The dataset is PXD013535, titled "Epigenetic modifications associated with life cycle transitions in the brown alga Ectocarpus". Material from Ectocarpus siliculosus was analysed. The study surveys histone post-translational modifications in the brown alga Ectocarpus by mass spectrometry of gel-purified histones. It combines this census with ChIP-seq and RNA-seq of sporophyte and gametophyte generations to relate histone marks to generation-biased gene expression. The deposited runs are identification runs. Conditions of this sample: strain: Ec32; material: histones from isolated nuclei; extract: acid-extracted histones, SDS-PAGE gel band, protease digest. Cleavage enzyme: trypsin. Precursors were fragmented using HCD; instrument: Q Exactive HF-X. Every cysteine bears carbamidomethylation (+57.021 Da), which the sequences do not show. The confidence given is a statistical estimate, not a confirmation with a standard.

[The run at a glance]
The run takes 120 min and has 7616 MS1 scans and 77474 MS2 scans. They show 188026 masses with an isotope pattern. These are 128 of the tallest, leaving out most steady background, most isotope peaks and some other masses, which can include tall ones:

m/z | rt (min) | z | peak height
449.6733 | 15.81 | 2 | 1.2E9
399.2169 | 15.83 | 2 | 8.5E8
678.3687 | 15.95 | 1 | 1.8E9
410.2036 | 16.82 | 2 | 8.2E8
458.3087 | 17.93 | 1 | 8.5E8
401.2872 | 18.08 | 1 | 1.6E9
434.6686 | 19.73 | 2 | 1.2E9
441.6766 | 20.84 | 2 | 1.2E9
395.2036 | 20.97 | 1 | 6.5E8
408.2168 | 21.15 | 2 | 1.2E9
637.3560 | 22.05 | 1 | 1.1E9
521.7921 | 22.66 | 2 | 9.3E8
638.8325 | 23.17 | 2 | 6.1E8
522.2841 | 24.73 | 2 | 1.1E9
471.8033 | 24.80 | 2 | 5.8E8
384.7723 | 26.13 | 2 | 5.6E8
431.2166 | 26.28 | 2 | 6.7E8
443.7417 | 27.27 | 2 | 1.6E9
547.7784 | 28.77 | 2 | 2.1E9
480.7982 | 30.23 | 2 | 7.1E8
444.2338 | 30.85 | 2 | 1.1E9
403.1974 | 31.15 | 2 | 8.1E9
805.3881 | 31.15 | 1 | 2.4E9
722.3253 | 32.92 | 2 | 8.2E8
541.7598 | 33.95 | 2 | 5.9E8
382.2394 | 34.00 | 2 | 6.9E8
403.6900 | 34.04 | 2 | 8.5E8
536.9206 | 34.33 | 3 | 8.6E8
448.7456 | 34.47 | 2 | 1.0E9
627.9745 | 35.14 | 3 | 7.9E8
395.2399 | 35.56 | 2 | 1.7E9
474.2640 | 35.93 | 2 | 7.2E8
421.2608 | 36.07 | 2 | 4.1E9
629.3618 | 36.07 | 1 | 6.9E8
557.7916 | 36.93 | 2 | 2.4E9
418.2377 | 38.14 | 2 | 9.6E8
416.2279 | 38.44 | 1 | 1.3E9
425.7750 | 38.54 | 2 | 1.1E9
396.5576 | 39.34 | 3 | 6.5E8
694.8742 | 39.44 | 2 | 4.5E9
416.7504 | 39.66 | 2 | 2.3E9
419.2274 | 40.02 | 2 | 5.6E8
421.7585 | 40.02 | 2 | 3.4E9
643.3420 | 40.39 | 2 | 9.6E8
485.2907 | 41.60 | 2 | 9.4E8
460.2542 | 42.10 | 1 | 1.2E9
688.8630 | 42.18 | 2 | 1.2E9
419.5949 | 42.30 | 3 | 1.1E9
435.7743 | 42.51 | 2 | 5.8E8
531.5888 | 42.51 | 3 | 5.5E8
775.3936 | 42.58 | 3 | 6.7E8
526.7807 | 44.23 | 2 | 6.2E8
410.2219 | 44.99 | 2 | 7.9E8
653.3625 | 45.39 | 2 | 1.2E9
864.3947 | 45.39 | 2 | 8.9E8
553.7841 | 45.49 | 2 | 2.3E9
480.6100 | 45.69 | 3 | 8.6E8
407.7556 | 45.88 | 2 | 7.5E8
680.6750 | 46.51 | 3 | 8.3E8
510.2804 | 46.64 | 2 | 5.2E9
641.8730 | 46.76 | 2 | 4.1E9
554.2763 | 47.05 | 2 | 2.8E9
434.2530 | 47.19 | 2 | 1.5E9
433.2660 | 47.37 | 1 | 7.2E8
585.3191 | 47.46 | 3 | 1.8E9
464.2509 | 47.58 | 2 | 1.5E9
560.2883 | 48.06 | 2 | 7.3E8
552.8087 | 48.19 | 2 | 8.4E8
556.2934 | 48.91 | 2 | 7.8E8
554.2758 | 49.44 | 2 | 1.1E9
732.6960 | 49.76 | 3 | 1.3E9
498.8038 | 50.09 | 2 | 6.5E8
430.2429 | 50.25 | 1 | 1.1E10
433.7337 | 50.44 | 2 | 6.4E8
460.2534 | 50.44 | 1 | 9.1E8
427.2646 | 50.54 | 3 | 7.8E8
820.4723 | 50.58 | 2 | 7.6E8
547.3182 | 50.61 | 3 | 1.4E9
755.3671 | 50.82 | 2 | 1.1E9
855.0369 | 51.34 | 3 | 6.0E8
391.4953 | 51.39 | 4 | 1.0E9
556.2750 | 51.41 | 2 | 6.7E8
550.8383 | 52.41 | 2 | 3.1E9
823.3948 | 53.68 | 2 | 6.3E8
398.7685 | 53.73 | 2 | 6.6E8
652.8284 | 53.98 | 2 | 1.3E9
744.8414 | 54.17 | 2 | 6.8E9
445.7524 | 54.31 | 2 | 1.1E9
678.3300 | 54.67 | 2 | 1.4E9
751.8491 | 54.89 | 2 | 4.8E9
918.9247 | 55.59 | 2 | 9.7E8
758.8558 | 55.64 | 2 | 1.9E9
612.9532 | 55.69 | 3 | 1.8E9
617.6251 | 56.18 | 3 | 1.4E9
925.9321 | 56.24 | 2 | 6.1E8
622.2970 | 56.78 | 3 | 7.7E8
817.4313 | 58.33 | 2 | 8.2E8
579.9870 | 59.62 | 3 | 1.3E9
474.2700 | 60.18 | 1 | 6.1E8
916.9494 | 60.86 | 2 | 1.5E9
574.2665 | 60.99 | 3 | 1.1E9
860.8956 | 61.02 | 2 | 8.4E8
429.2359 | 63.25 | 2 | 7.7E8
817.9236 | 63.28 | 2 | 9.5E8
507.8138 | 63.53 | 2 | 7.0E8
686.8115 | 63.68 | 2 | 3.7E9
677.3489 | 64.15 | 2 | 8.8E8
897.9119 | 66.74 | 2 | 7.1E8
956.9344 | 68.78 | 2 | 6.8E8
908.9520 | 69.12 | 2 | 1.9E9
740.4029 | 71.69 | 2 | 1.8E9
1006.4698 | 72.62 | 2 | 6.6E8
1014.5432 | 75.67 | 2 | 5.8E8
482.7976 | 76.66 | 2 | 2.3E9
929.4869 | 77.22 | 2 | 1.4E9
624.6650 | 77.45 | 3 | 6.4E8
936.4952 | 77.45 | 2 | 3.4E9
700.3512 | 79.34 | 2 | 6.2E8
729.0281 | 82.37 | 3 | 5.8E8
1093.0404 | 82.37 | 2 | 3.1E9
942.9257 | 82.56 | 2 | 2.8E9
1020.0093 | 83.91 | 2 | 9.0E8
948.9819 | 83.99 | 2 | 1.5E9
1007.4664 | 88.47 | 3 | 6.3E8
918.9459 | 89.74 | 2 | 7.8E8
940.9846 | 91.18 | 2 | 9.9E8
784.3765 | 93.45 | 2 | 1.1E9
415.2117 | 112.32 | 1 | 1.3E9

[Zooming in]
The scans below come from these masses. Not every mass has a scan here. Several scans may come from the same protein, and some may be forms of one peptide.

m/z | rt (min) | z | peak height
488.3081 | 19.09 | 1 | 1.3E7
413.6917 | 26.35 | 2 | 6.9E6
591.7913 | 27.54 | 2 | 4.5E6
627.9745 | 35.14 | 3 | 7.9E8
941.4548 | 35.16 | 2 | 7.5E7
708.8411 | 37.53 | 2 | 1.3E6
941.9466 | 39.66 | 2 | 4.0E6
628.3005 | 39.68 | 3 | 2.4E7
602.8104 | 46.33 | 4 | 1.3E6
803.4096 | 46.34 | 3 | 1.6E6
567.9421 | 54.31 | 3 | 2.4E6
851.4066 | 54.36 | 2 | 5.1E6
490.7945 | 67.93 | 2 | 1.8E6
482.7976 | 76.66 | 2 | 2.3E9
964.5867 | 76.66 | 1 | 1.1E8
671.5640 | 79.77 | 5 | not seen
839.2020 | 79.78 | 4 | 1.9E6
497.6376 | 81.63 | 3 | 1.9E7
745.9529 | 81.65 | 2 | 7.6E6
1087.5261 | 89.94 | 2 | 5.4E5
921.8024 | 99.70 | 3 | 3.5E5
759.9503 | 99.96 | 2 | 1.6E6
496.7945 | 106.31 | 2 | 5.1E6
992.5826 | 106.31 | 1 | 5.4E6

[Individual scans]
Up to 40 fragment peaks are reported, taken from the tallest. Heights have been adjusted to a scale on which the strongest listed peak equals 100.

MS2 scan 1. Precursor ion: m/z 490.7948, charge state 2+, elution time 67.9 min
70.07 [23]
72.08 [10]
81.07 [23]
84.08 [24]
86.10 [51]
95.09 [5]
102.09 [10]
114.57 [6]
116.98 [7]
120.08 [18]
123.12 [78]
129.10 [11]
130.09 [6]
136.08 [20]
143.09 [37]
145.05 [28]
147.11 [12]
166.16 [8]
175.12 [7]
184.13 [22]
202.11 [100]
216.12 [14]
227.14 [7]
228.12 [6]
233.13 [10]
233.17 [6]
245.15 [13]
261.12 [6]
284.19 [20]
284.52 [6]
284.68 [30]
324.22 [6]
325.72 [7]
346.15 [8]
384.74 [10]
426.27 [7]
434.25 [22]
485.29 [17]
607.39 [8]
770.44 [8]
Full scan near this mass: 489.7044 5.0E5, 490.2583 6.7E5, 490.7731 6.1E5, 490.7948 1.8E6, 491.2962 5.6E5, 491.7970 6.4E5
Peak assignments:
147.11: y1+
607.39: y5+
434.25: y7++
227.14: b2+
129.10: y1-H2O+
130.09: y1-NH3+
70.07: immonium P
72.08: immonium V
84.08: immonium K-NH3
86.10: immonium L/I
120.08: immonium F
Sequences that fit: {"IP[Oxidation]FLFTVK": 0.65, "another sequence or form": 0.35}
Protein: Manganese stabilising protein (PsbO, D8LG03), if the peptide is right

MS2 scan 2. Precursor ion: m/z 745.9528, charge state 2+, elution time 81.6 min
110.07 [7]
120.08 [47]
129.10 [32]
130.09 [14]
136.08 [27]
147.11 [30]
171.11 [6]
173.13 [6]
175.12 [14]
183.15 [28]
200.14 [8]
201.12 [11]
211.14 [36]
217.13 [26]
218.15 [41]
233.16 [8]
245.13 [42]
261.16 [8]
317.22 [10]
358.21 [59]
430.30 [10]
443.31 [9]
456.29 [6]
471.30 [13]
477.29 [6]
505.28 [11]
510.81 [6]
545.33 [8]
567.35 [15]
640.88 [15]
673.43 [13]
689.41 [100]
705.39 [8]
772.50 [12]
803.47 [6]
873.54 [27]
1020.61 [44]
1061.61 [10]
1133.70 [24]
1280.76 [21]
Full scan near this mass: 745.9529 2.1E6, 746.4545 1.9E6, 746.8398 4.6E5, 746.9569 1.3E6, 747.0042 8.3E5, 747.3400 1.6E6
Peak assignments:
147.11: y1+
218.15: y2+
317.22: y3+
430.30: y4+
545.33: y5+
673.43: y6+
772.50: y7+
873.54: y8+
1020.61: y9+
510.81: y9++
1133.70: y10+
567.35: y10++
1280.76: y11+
640.88: y11++
689.41: y12++
211.14: b2+
358.21: b3+
471.30: b4+
1061.61: b9+
129.10: y1-H2O+
130.09: y1-NH3+
200.14: y2-H2O+
201.12: y2-NH3+
183.15: a2+
443.31: a4+
171.11: int VA
217.13: int PF-CO
233.16: int FL-CO
245.13: int PF
261.16: int FL
456.29: int VKDL
505.28: int PFLF
120.08: immonium F
Sequences that fit: {"IPFLFTVKDLVAK": 0.99}
Protein: Manganese stabilising protein (PsbO, D8LG03)

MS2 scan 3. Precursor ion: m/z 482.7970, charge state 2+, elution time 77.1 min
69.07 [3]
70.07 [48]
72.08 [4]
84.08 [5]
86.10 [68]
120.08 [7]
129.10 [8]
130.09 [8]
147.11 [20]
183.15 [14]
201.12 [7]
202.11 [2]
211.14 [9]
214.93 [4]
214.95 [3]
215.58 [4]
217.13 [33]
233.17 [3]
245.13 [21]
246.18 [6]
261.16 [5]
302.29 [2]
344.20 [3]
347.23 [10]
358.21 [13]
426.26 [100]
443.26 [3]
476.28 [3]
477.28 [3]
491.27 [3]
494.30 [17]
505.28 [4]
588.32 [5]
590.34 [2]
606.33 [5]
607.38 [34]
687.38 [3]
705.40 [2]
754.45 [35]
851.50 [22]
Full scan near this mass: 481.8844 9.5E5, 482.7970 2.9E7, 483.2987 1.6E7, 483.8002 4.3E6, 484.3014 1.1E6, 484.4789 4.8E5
Relative to scan 2, the neutral mass is about 526.31 Da lighter. The peaks in common include that scan's b2+, b3+ and y1+. Moved by the same mass: scan 2's y7+ to 246.18 (y2+ here), y8+ to 347.23 (y3+ here), y9+ to 494.30 (y4+ here), y10+ to 607.38 (y5+ here), y11+ to 754.45 (y6+ here).
Peak assignments:
147.11: y1+
246.18: y2+
347.23: y3+
494.30: y4+
607.38: y5+
754.45: y6+
851.50: y7+
426.26: y7++
211.14: b2+
358.21: b3+
129.10: y1-H2O+
130.09: y1-NH3+
476.28: y4-H2O+
183.15: a2+
201.12: int TV
217.13: int PF-CO
233.17: int FL-CO
245.13: int PF
261.16: int FL
505.28: int PFLF
606.33: int PFLFT
705.40: int PFLFTV
70.07: immonium P
72.08: immonium V
84.08: immonium K-NH3
86.10: immonium L/I
120.08: immonium F
Sequences that fit: {"IPFLFTVK": 0.99}
Protein: Manganese stabilising protein (PsbO, D8LG03)

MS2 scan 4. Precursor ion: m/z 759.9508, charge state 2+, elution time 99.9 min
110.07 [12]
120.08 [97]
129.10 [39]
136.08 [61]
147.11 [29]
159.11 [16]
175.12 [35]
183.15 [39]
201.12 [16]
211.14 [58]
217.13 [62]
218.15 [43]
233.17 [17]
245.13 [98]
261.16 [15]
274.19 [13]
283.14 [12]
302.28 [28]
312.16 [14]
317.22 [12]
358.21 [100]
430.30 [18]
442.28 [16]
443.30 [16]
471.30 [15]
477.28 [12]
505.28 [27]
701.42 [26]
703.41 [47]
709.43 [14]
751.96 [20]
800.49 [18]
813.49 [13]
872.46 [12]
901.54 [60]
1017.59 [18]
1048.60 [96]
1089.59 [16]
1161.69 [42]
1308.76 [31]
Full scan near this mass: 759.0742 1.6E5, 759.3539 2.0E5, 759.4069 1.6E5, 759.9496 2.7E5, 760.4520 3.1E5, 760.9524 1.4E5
Relative to scan 2, this peptide measures about 28.00 Da heavier. The peaks in common include that scan's b2+, b3+, b4+, y1+, y2+, y3+ and y4+. Shifted by that mass: that scan's b9+ to 1089.59, y6+ to 701.42, y7+ to 800.49, y8+ to 901.54, y9+ to 1048.60.
Peak assignments:
147.11: y1+
218.15: y2+
317.22: y3+
430.30: y4+
701.42: y6+
800.49: y7+
901.54: y8+
1048.60: y9+
1161.69: y10+
1308.76: y11+
703.41: y12++
211.14: b2+
358.21: b3+
471.30: b4+
1089.59: b9+
129.10: y1-H2O+
201.12: y2-NH3+
183.15: a2+
217.13: int PF-CO
233.17: int FL-CO
245.13: int PF
261.16: int FL
505.28: int PFLF
120.08: immonium F
Sequences that fit: {"IPFLFTVK[Formyl]DLVAK": 0.85, "another sequence or form": 0.15}
Protein: Manganese stabilising protein (PsbO, D8LG03)

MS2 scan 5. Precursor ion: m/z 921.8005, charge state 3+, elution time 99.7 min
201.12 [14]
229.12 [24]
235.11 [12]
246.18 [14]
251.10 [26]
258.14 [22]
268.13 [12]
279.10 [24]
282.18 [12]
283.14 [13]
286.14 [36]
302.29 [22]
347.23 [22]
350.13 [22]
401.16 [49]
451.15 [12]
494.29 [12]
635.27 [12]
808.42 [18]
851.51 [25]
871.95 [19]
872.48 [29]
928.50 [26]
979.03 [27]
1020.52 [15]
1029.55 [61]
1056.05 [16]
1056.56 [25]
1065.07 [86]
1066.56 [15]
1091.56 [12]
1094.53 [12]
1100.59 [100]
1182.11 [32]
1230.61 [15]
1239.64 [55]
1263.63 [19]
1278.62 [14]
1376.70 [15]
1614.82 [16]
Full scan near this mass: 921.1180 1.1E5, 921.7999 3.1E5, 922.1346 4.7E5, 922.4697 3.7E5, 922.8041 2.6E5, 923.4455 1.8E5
Peak assignments:
246.18: y2+
347.23: y3+
494.29: y4+
851.51: y7+
871.95: y14++
928.50: y15++
979.03: y16++
1029.55: y17++
1065.07: y18++
1100.59: y19++
1182.11: y20++
1239.64: y21++
286.14: b3+
401.16: b4+
635.27: b6+
1020.52: y17-H2O++
1056.05: y18-H2O++
1056.56: y18-NH3++
1091.56: y19-H2O++
1230.61: y21-H2O++
268.13: b3-H2O+
258.14: a3+
201.12: int TV
229.12: int ID
235.11: int YA
251.10: int DY-CO
279.10: int DY
350.13: int DYA
Sequences that fit: {"DGIDYAATTIQSN[Deamidated]YERIPFLFTVK": 0.50, "DGIDYAATTIQ[Deamidated]SNYERIPFLFTVK": 0.45}
The doubt is over which residue is modified.
Protein: Manganese stabilising protein (PsbO, D8LG03)

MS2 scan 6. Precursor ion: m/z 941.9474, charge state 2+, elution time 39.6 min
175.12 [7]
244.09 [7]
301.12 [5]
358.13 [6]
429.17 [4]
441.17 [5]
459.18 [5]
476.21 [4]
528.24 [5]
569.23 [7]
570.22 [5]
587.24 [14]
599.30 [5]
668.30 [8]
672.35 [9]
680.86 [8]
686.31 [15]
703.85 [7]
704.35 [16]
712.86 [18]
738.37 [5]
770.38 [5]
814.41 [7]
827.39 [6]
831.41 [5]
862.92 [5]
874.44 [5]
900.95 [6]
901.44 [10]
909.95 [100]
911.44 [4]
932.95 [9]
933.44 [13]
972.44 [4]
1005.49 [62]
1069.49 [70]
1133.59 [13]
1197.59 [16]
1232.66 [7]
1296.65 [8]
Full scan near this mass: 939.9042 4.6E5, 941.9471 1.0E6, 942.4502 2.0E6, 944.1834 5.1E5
Peak assignments:
175.12: y1+
972.44: y9+
1069.49: y10+
1197.59: y11+
599.30: y11++
1296.65: y12+
712.86: y13++
770.38: y14++
827.39: y16++
862.92: y17++
459.18: b6+
587.24: b7+
686.31: b8+
814.41: b9+
1005.49: y10-CH4SO+
1133.59: y11-CH4SO+
1232.66: y12-CH4SO+
680.86: y13-CH4SO++
704.35: y13-NH3++
738.37: y14-CH4SO++
441.17: b6-H2O+
569.23: b7-H2O+
570.22: b7-NH3+
668.30: b8-H2O+
909.95: p-CH4SO++
932.95: p-H2O++
933.44: p-NH3++
244.09: int N[Deamidated]Q
301.12: int GN[Deamidated]Q
358.13: int GGN[Deamidated]Q
Sequences that fit: {"ASAGGN[Deamidated]QVKPGFQM[Oxidation]GGGFR": 0.98}
Protein: Manganese stabilising protein (PsbO, D8LG03)

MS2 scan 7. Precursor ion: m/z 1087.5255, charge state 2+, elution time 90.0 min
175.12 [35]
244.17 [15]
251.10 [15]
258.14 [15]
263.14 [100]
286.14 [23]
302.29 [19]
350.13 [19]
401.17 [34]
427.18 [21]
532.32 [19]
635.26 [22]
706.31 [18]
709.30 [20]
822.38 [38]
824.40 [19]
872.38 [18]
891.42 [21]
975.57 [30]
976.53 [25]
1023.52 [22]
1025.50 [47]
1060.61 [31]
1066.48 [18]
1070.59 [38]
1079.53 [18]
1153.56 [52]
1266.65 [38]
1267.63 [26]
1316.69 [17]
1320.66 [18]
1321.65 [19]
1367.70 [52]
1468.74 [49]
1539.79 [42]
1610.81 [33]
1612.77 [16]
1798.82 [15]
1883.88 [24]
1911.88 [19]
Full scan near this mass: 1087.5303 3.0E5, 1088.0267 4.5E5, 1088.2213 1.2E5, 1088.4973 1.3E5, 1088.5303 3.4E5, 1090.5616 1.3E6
Peak assignments:
263.14: y2+
532.32: y4+
1025.50: y8+
1153.56: y9+
1266.65: y10+
1367.70: y11+
1468.74: y12+
1539.79: y13+
1610.81: y14+
286.14: b3+
401.17: b4+
635.26: b6+
706.31: b7+
1798.82: b16+
1911.88: b17+
891.42: b16-NH3++
258.14: a3+
350.13: int DYA
Sequences that fit: {"DGIDYAATTIQSNYERIPF": 0.99}
Protein: Manganese stabilising protein (PsbO, D8LG03)

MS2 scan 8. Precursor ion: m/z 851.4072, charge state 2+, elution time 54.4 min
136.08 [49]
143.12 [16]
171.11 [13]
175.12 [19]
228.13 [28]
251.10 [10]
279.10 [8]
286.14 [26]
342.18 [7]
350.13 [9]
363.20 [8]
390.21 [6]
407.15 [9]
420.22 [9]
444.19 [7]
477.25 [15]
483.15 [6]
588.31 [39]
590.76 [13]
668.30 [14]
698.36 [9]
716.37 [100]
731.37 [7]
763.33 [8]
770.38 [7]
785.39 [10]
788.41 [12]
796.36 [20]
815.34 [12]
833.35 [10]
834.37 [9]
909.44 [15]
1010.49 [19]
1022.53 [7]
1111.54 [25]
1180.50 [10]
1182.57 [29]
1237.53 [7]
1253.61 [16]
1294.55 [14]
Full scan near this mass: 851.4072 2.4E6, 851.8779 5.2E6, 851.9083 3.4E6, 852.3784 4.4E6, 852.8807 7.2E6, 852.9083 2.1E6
Peak assignments:
175.12: y1+
668.30: y5+
796.36: y6+
909.44: y7+
1010.49: y8+
1111.54: y9+
1182.57: y10+
1253.61: y11+
171.11: b2+
286.14: b3+
143.12: a2+
350.13: int DYA
407.15: int NYE
136.08: immonium Y
Sequences that fit: {"GIDYAATTIQSNYER": 0.99}
Protein: Manganese stabilising protein (PsbO, D8LG03)

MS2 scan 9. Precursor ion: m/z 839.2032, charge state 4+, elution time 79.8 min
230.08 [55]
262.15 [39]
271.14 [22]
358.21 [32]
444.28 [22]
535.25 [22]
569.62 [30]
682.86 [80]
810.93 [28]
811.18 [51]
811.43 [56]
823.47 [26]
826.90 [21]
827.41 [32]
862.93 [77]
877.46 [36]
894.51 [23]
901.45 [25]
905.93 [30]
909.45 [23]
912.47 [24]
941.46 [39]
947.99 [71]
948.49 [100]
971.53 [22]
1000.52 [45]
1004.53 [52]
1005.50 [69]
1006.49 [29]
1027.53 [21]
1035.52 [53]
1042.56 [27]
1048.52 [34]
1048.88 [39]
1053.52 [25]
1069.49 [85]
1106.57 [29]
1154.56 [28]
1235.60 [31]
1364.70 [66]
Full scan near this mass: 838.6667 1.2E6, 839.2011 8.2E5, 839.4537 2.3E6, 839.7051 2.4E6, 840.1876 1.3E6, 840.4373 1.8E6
Peak assignments:
1069.49: y10+
535.25: y10++
826.90: y16++
905.93: y18++
941.46: y19++
1005.50: y20++
810.93: y31++++
358.21: b3+
909.45: y19-CH4SO++
811.18: y31++++ isotope
811.43: y31++++ 2nd isotope
827.41: y16++ isotope
Sequences that fit: {"IPFLFTVKDLVAKASAGGNQVKPGFQM[Oxidation]GGGFR": 0.60, "another sequence or form": 0.40}
Protein: Manganese stabilising protein (PsbO, D8LG03), if the peptide is right

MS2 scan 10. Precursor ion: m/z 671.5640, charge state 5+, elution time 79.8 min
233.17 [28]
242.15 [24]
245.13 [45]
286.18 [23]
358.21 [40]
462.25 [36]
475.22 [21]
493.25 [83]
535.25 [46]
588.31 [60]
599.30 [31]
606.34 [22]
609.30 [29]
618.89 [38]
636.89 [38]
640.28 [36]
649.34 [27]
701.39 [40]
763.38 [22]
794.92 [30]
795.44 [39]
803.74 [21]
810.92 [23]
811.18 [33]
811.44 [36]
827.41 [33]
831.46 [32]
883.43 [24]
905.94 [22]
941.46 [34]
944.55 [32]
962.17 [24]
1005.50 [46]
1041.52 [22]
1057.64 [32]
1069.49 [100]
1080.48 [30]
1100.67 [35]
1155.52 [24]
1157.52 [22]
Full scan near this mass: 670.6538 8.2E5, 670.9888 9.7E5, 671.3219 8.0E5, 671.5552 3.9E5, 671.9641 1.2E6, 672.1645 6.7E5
Peak assignments:
493.25: y5+
640.28: y6+
1069.49: y10+
535.25: y10++
599.30: y11++
905.94: y18++
941.46: y19++
1005.50: y20++
358.21: b3+
701.39: b6-H2O+
Sequences that fit: {"IPFLFTVKDLVAKASAGGNQVKPGFQM[Oxidation]GGGFR": 0.90}
Protein: Manganese stabilising protein (PsbO, D8LG03)

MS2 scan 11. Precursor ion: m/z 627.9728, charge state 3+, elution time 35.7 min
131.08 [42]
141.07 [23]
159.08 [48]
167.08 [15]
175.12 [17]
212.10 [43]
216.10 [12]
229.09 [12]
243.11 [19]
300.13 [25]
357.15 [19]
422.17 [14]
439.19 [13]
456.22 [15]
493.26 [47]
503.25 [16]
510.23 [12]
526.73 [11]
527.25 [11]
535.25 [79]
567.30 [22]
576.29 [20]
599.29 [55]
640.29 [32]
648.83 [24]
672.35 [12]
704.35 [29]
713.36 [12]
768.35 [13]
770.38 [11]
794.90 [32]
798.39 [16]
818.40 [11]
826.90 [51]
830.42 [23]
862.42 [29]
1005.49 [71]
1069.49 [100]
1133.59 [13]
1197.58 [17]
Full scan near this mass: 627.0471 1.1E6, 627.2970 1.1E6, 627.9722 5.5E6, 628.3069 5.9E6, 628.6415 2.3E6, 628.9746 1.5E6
Against scan 6, the neutral mass is about 0.98 Da lighter. The peaks in common include scan 6's y1+, y10+, y11+ and y11++. Moved by the same mass, divided by the ion's charge: scan 6's y16++ to 826.90, y17++ to 862.42.
Peak assignments:
175.12: y1+
493.26: y5+
640.29: y6+
768.35: y7+
1069.49: y10+
535.25: y10++
1197.58: y11+
599.29: y11++
648.83: y12++
798.39: y15++
826.90: y16++
862.42: y17++
159.08: b2+
576.29: y6-CH4SO+
1005.49: y10-CH4SO+
503.25: y10-CH4SO++
526.73: y10-NH3++
1133.59: y11-CH4SO+
567.30: y11-CH4SO++
704.35: y13-NH3++
794.90: y16-CH4SO++
818.40: y16-NH3++
830.42: y17-CH4SO++
141.07: b2-H2O+
212.10: b3-H2O+
131.08: a2+
216.10: int SAG
229.09: int GGN
243.11: int NQ
300.13: int GNQ
357.15: int GGNQ
Sequences that fit: {"ASAGGNQVKPGFQM[Oxidation]GGGFR": 0.99}
Protein: Manganese stabilising protein (PsbO, D8LG03)

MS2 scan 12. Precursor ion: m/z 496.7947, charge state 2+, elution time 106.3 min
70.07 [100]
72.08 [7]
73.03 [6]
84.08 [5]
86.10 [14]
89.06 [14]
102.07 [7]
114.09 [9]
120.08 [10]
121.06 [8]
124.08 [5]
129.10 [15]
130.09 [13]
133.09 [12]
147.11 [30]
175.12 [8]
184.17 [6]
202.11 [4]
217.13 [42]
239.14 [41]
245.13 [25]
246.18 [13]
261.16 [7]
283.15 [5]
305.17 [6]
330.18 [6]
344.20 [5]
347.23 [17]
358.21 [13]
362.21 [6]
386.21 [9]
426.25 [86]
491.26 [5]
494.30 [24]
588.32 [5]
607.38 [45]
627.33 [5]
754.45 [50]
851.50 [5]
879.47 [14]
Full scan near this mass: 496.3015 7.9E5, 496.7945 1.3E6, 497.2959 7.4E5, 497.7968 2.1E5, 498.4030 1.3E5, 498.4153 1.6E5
Relative to scan 3, this peptide measures about 28.00 Da heavier. The peaks in common include scan 3's y1+, y2+, y3+, y4+, y5+, y6+, y7+ and y7++. Shifted by that mass: scan 3's b2+ to 239.14, b3+ to 386.21.
Peak assignments:
147.11: y1+
246.18: y2+
347.23: y3+
494.30: y4+
607.38: y5+
754.45: y6+
851.50: y7+
426.25: y7++
239.14: b2+
386.21: b3+
129.10: y1-H2O+
130.09: y1-NH3+
114.09: a1+
358.21: a3+
217.13: int PF-CO
245.13: int PF
344.20: int LFT-H2O
362.21: int LFT
70.07: immonium P
72.08: immonium V
84.08: immonium K-NH3
86.10: immonium L/I
120.08: immonium F
Sequences that fit: {"[Formyl]-IPFLFTVK": 0.85, "another sequence or form": 0.15}
Protein: Manganese stabilising protein (PsbO, D8LG03)

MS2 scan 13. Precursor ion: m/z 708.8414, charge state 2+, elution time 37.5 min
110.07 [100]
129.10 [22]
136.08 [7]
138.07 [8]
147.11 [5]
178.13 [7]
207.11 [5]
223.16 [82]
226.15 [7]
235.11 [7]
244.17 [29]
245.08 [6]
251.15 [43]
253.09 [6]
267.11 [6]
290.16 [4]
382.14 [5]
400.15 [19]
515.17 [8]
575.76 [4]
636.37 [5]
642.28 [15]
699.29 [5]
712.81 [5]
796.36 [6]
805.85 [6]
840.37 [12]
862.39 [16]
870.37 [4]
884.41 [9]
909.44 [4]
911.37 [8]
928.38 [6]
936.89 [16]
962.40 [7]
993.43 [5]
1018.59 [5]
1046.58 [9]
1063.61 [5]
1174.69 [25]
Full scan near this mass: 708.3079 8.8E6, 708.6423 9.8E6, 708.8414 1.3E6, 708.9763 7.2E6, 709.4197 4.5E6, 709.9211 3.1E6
Peak assignments:
796.36: y6+
909.44: y7+
235.11: b2+
207.11: a2+
136.08: immonium Y
Sequences that fit: {"YAATTIQSNYER": 0.65, "another sequence or form": 0.35}
Protein: Manganese stabilising protein (PsbO, D8LG03), if the peptide is right

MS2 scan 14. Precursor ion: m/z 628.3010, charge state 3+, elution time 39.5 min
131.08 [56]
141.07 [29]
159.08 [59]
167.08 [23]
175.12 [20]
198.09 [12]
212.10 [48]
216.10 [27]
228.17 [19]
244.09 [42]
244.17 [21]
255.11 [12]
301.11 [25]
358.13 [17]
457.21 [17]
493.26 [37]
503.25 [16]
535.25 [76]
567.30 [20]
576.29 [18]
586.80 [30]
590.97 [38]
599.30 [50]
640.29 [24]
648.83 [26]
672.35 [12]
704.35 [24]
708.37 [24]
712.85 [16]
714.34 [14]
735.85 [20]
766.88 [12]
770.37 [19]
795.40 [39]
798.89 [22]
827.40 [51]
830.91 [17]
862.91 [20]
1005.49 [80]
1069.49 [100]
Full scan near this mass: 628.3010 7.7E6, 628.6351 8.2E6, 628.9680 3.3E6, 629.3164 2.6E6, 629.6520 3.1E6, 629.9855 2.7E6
The same neutral mass as scan 6, in a different charge state and at about the same time. Recurring here: that scan's y1+, y10+, y11++, y13++, y14++, y16++ and y17++.
Peak assignments:
175.12: y1+
493.26: y5+
640.29: y6+
1069.49: y10+
535.25: y10++
599.30: y11++
648.83: y12++
712.85: y13++
770.37: y14++
798.89: y15++
827.40: y16++
862.91: y17++
159.08: b2+
576.29: y6-CH4SO+
1005.49: y10-CH4SO+
503.25: y10-CH4SO++
567.30: y11-CH4SO++
704.35: y13-NH3++
766.88: y15-CH4SO++
795.40: y16-CH4SO++
830.91: y17-CH4SO++
141.07: b2-H2O+
212.10: b3-H2O+
131.08: a2+
198.09: int SAG-H2O
216.10: int SAG
228.17: int VK
244.09: int N[Deamidated]Q
301.11: int GN[Deamidated]Q
358.13: int GGN[Deamidated]Q
Sequences that fit: {"ASAGGN[Deamidated]QVKPGFQM[Oxidation]GGGFR": 0.85, "ASAGGNQ[Deamidated]VKPGFQM[Oxidation]GGGFR": 0.15}
The doubt is over which residue is modified.
Protein: Manganese stabilising protein (PsbO, D8LG03)

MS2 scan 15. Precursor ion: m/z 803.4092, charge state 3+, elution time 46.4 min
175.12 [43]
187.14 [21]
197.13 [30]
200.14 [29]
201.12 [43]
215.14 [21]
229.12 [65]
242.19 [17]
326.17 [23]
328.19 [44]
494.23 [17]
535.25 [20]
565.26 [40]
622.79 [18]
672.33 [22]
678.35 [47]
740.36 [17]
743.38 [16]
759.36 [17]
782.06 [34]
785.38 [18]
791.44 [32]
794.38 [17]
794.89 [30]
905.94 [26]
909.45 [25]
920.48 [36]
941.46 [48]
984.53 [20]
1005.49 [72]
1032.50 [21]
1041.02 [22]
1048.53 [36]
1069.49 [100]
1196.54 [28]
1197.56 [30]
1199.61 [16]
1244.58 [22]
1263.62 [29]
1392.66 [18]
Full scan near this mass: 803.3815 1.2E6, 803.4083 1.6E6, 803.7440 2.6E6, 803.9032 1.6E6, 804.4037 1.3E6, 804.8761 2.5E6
Against scan 11, the neutral mass is about 526.31 Da heavier. The peaks in common include scan 11's y1+, y10+ and y10++.
Peak assignments:
175.12: y1+
1069.49: y10+
535.25: y10++
905.94: y18++
941.46: y19++
1041.02: y21++
229.12: b2+
328.19: b3+
1005.49: y10-CH4SO+
909.45: y19-CH4SO++
1032.50: y21-NH3++
201.12: a2+
200.14: int AK
Sequences that fit: {"DLVAKASAGGNQVKPGFQM[Oxidation]GGGFR": 0.90}
Protein: Manganese stabilising protein (PsbO, D8LG03)

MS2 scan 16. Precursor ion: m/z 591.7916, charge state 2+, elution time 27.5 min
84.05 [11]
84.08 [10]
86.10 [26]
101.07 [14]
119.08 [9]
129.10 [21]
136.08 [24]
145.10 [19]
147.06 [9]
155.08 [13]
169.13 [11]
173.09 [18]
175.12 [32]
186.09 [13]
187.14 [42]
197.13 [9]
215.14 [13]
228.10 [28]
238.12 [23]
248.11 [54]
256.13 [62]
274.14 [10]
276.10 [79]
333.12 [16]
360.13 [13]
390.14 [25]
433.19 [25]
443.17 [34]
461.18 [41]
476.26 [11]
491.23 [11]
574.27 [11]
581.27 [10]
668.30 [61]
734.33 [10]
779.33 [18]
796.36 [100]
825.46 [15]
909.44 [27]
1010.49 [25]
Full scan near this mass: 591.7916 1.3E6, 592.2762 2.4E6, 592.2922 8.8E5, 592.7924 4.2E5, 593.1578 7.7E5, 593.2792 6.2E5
Relative to scan 8, the neutral mass is about 519.23 Da lighter. Shared peaks include that scan's y1+, y5+, y6+, y7+ and y8+.
Peak assignments:
175.12: y1+
581.27: y4+
668.30: y5+
796.36: y6+
909.44: y7+
1010.49: y8+
173.09: b2+
274.14: b3+
779.33: y6-NH3+
155.08: b2-H2O+
256.13: b3-H2O+
145.10: a2+
187.14: int TI-CO
197.13: int TI-H2O
215.14: int TI
84.05: immonium E-H2O
86.10: immonium L/I
101.07: immonium Q
136.08: immonium Y
Sequences that fit: {"ATTIQSNYER": 0.99}
Protein: Manganese stabilising protein (PsbO, D8LG03)

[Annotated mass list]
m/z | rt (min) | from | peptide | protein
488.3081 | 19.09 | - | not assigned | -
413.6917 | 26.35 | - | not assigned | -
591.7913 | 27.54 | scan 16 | ATTIQSNYER | PsbO
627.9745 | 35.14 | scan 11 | ASAGGNQVKPGFQM[Oxidation]GGGFR | PsbO
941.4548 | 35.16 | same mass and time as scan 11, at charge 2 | ASAGGNQVKPGFQM[Oxidation]GGGFR | PsbO
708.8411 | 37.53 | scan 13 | YAATTIQSNYER (uncertain) | PsbO, if the peptide is right
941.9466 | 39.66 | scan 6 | ASAGGN[Deamidated]QVKPGFQM[Oxidation]GGGFR | PsbO
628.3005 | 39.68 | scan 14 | ASAGGN[Deamidated]QVKPGFQM[Oxidation]GGGFR (site uncertain) | PsbO
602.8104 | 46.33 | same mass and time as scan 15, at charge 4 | DLVAKASAGGNQVKPGFQM[Oxidation]GGGFR | PsbO
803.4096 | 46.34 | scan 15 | DLVAKASAGGNQVKPGFQM[Oxidation]GGGFR | PsbO
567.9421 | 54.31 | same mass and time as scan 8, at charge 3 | GIDYAATTIQSNYER | PsbO
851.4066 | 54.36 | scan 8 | GIDYAATTIQSNYER | PsbO
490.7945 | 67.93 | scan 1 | IP[Oxidation]FLFTVK (uncertain) | PsbO, if the peptide is right
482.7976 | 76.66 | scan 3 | IPFLFTVK | PsbO
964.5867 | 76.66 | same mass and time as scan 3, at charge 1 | IPFLFTVK | PsbO
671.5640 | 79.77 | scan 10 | IPFLFTVKDLVAKASAGGNQVKPGFQM[Oxidation]GGGFR | PsbO
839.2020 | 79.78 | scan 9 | IPFLFTVKDLVAKASAGGNQVKPGFQM[Oxidation]GGGFR (uncertain) | PsbO, if the peptide is right
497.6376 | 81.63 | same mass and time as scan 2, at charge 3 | IPFLFTVKDLVAK | PsbO
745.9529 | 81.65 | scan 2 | IPFLFTVKDLVAK | PsbO
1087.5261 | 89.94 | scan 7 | DGIDYAATTIQSNYERIPF | PsbO
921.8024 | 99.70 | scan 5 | DGIDYAATTIQSN[Deamidated]YERIPFLFTVK (site uncertain) | PsbO
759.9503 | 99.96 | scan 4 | IPFLFTVK[Formyl]DLVAK | PsbO
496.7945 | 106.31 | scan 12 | [Formyl]-IPFLFTVK | PsbO
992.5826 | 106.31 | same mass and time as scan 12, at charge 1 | [Formyl]-IPFLFTVK | PsbO

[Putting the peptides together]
- Scans 2, 3, 4, 5, 6, 7, 8, 10, 11, 12, 14, 15 and 16: 9 peptides of Manganese stabilising protein (PsbO, D8LG03). These scans cover residues 176-223 of its 325 residues. Scans 1, 9 and 13 may belong here too.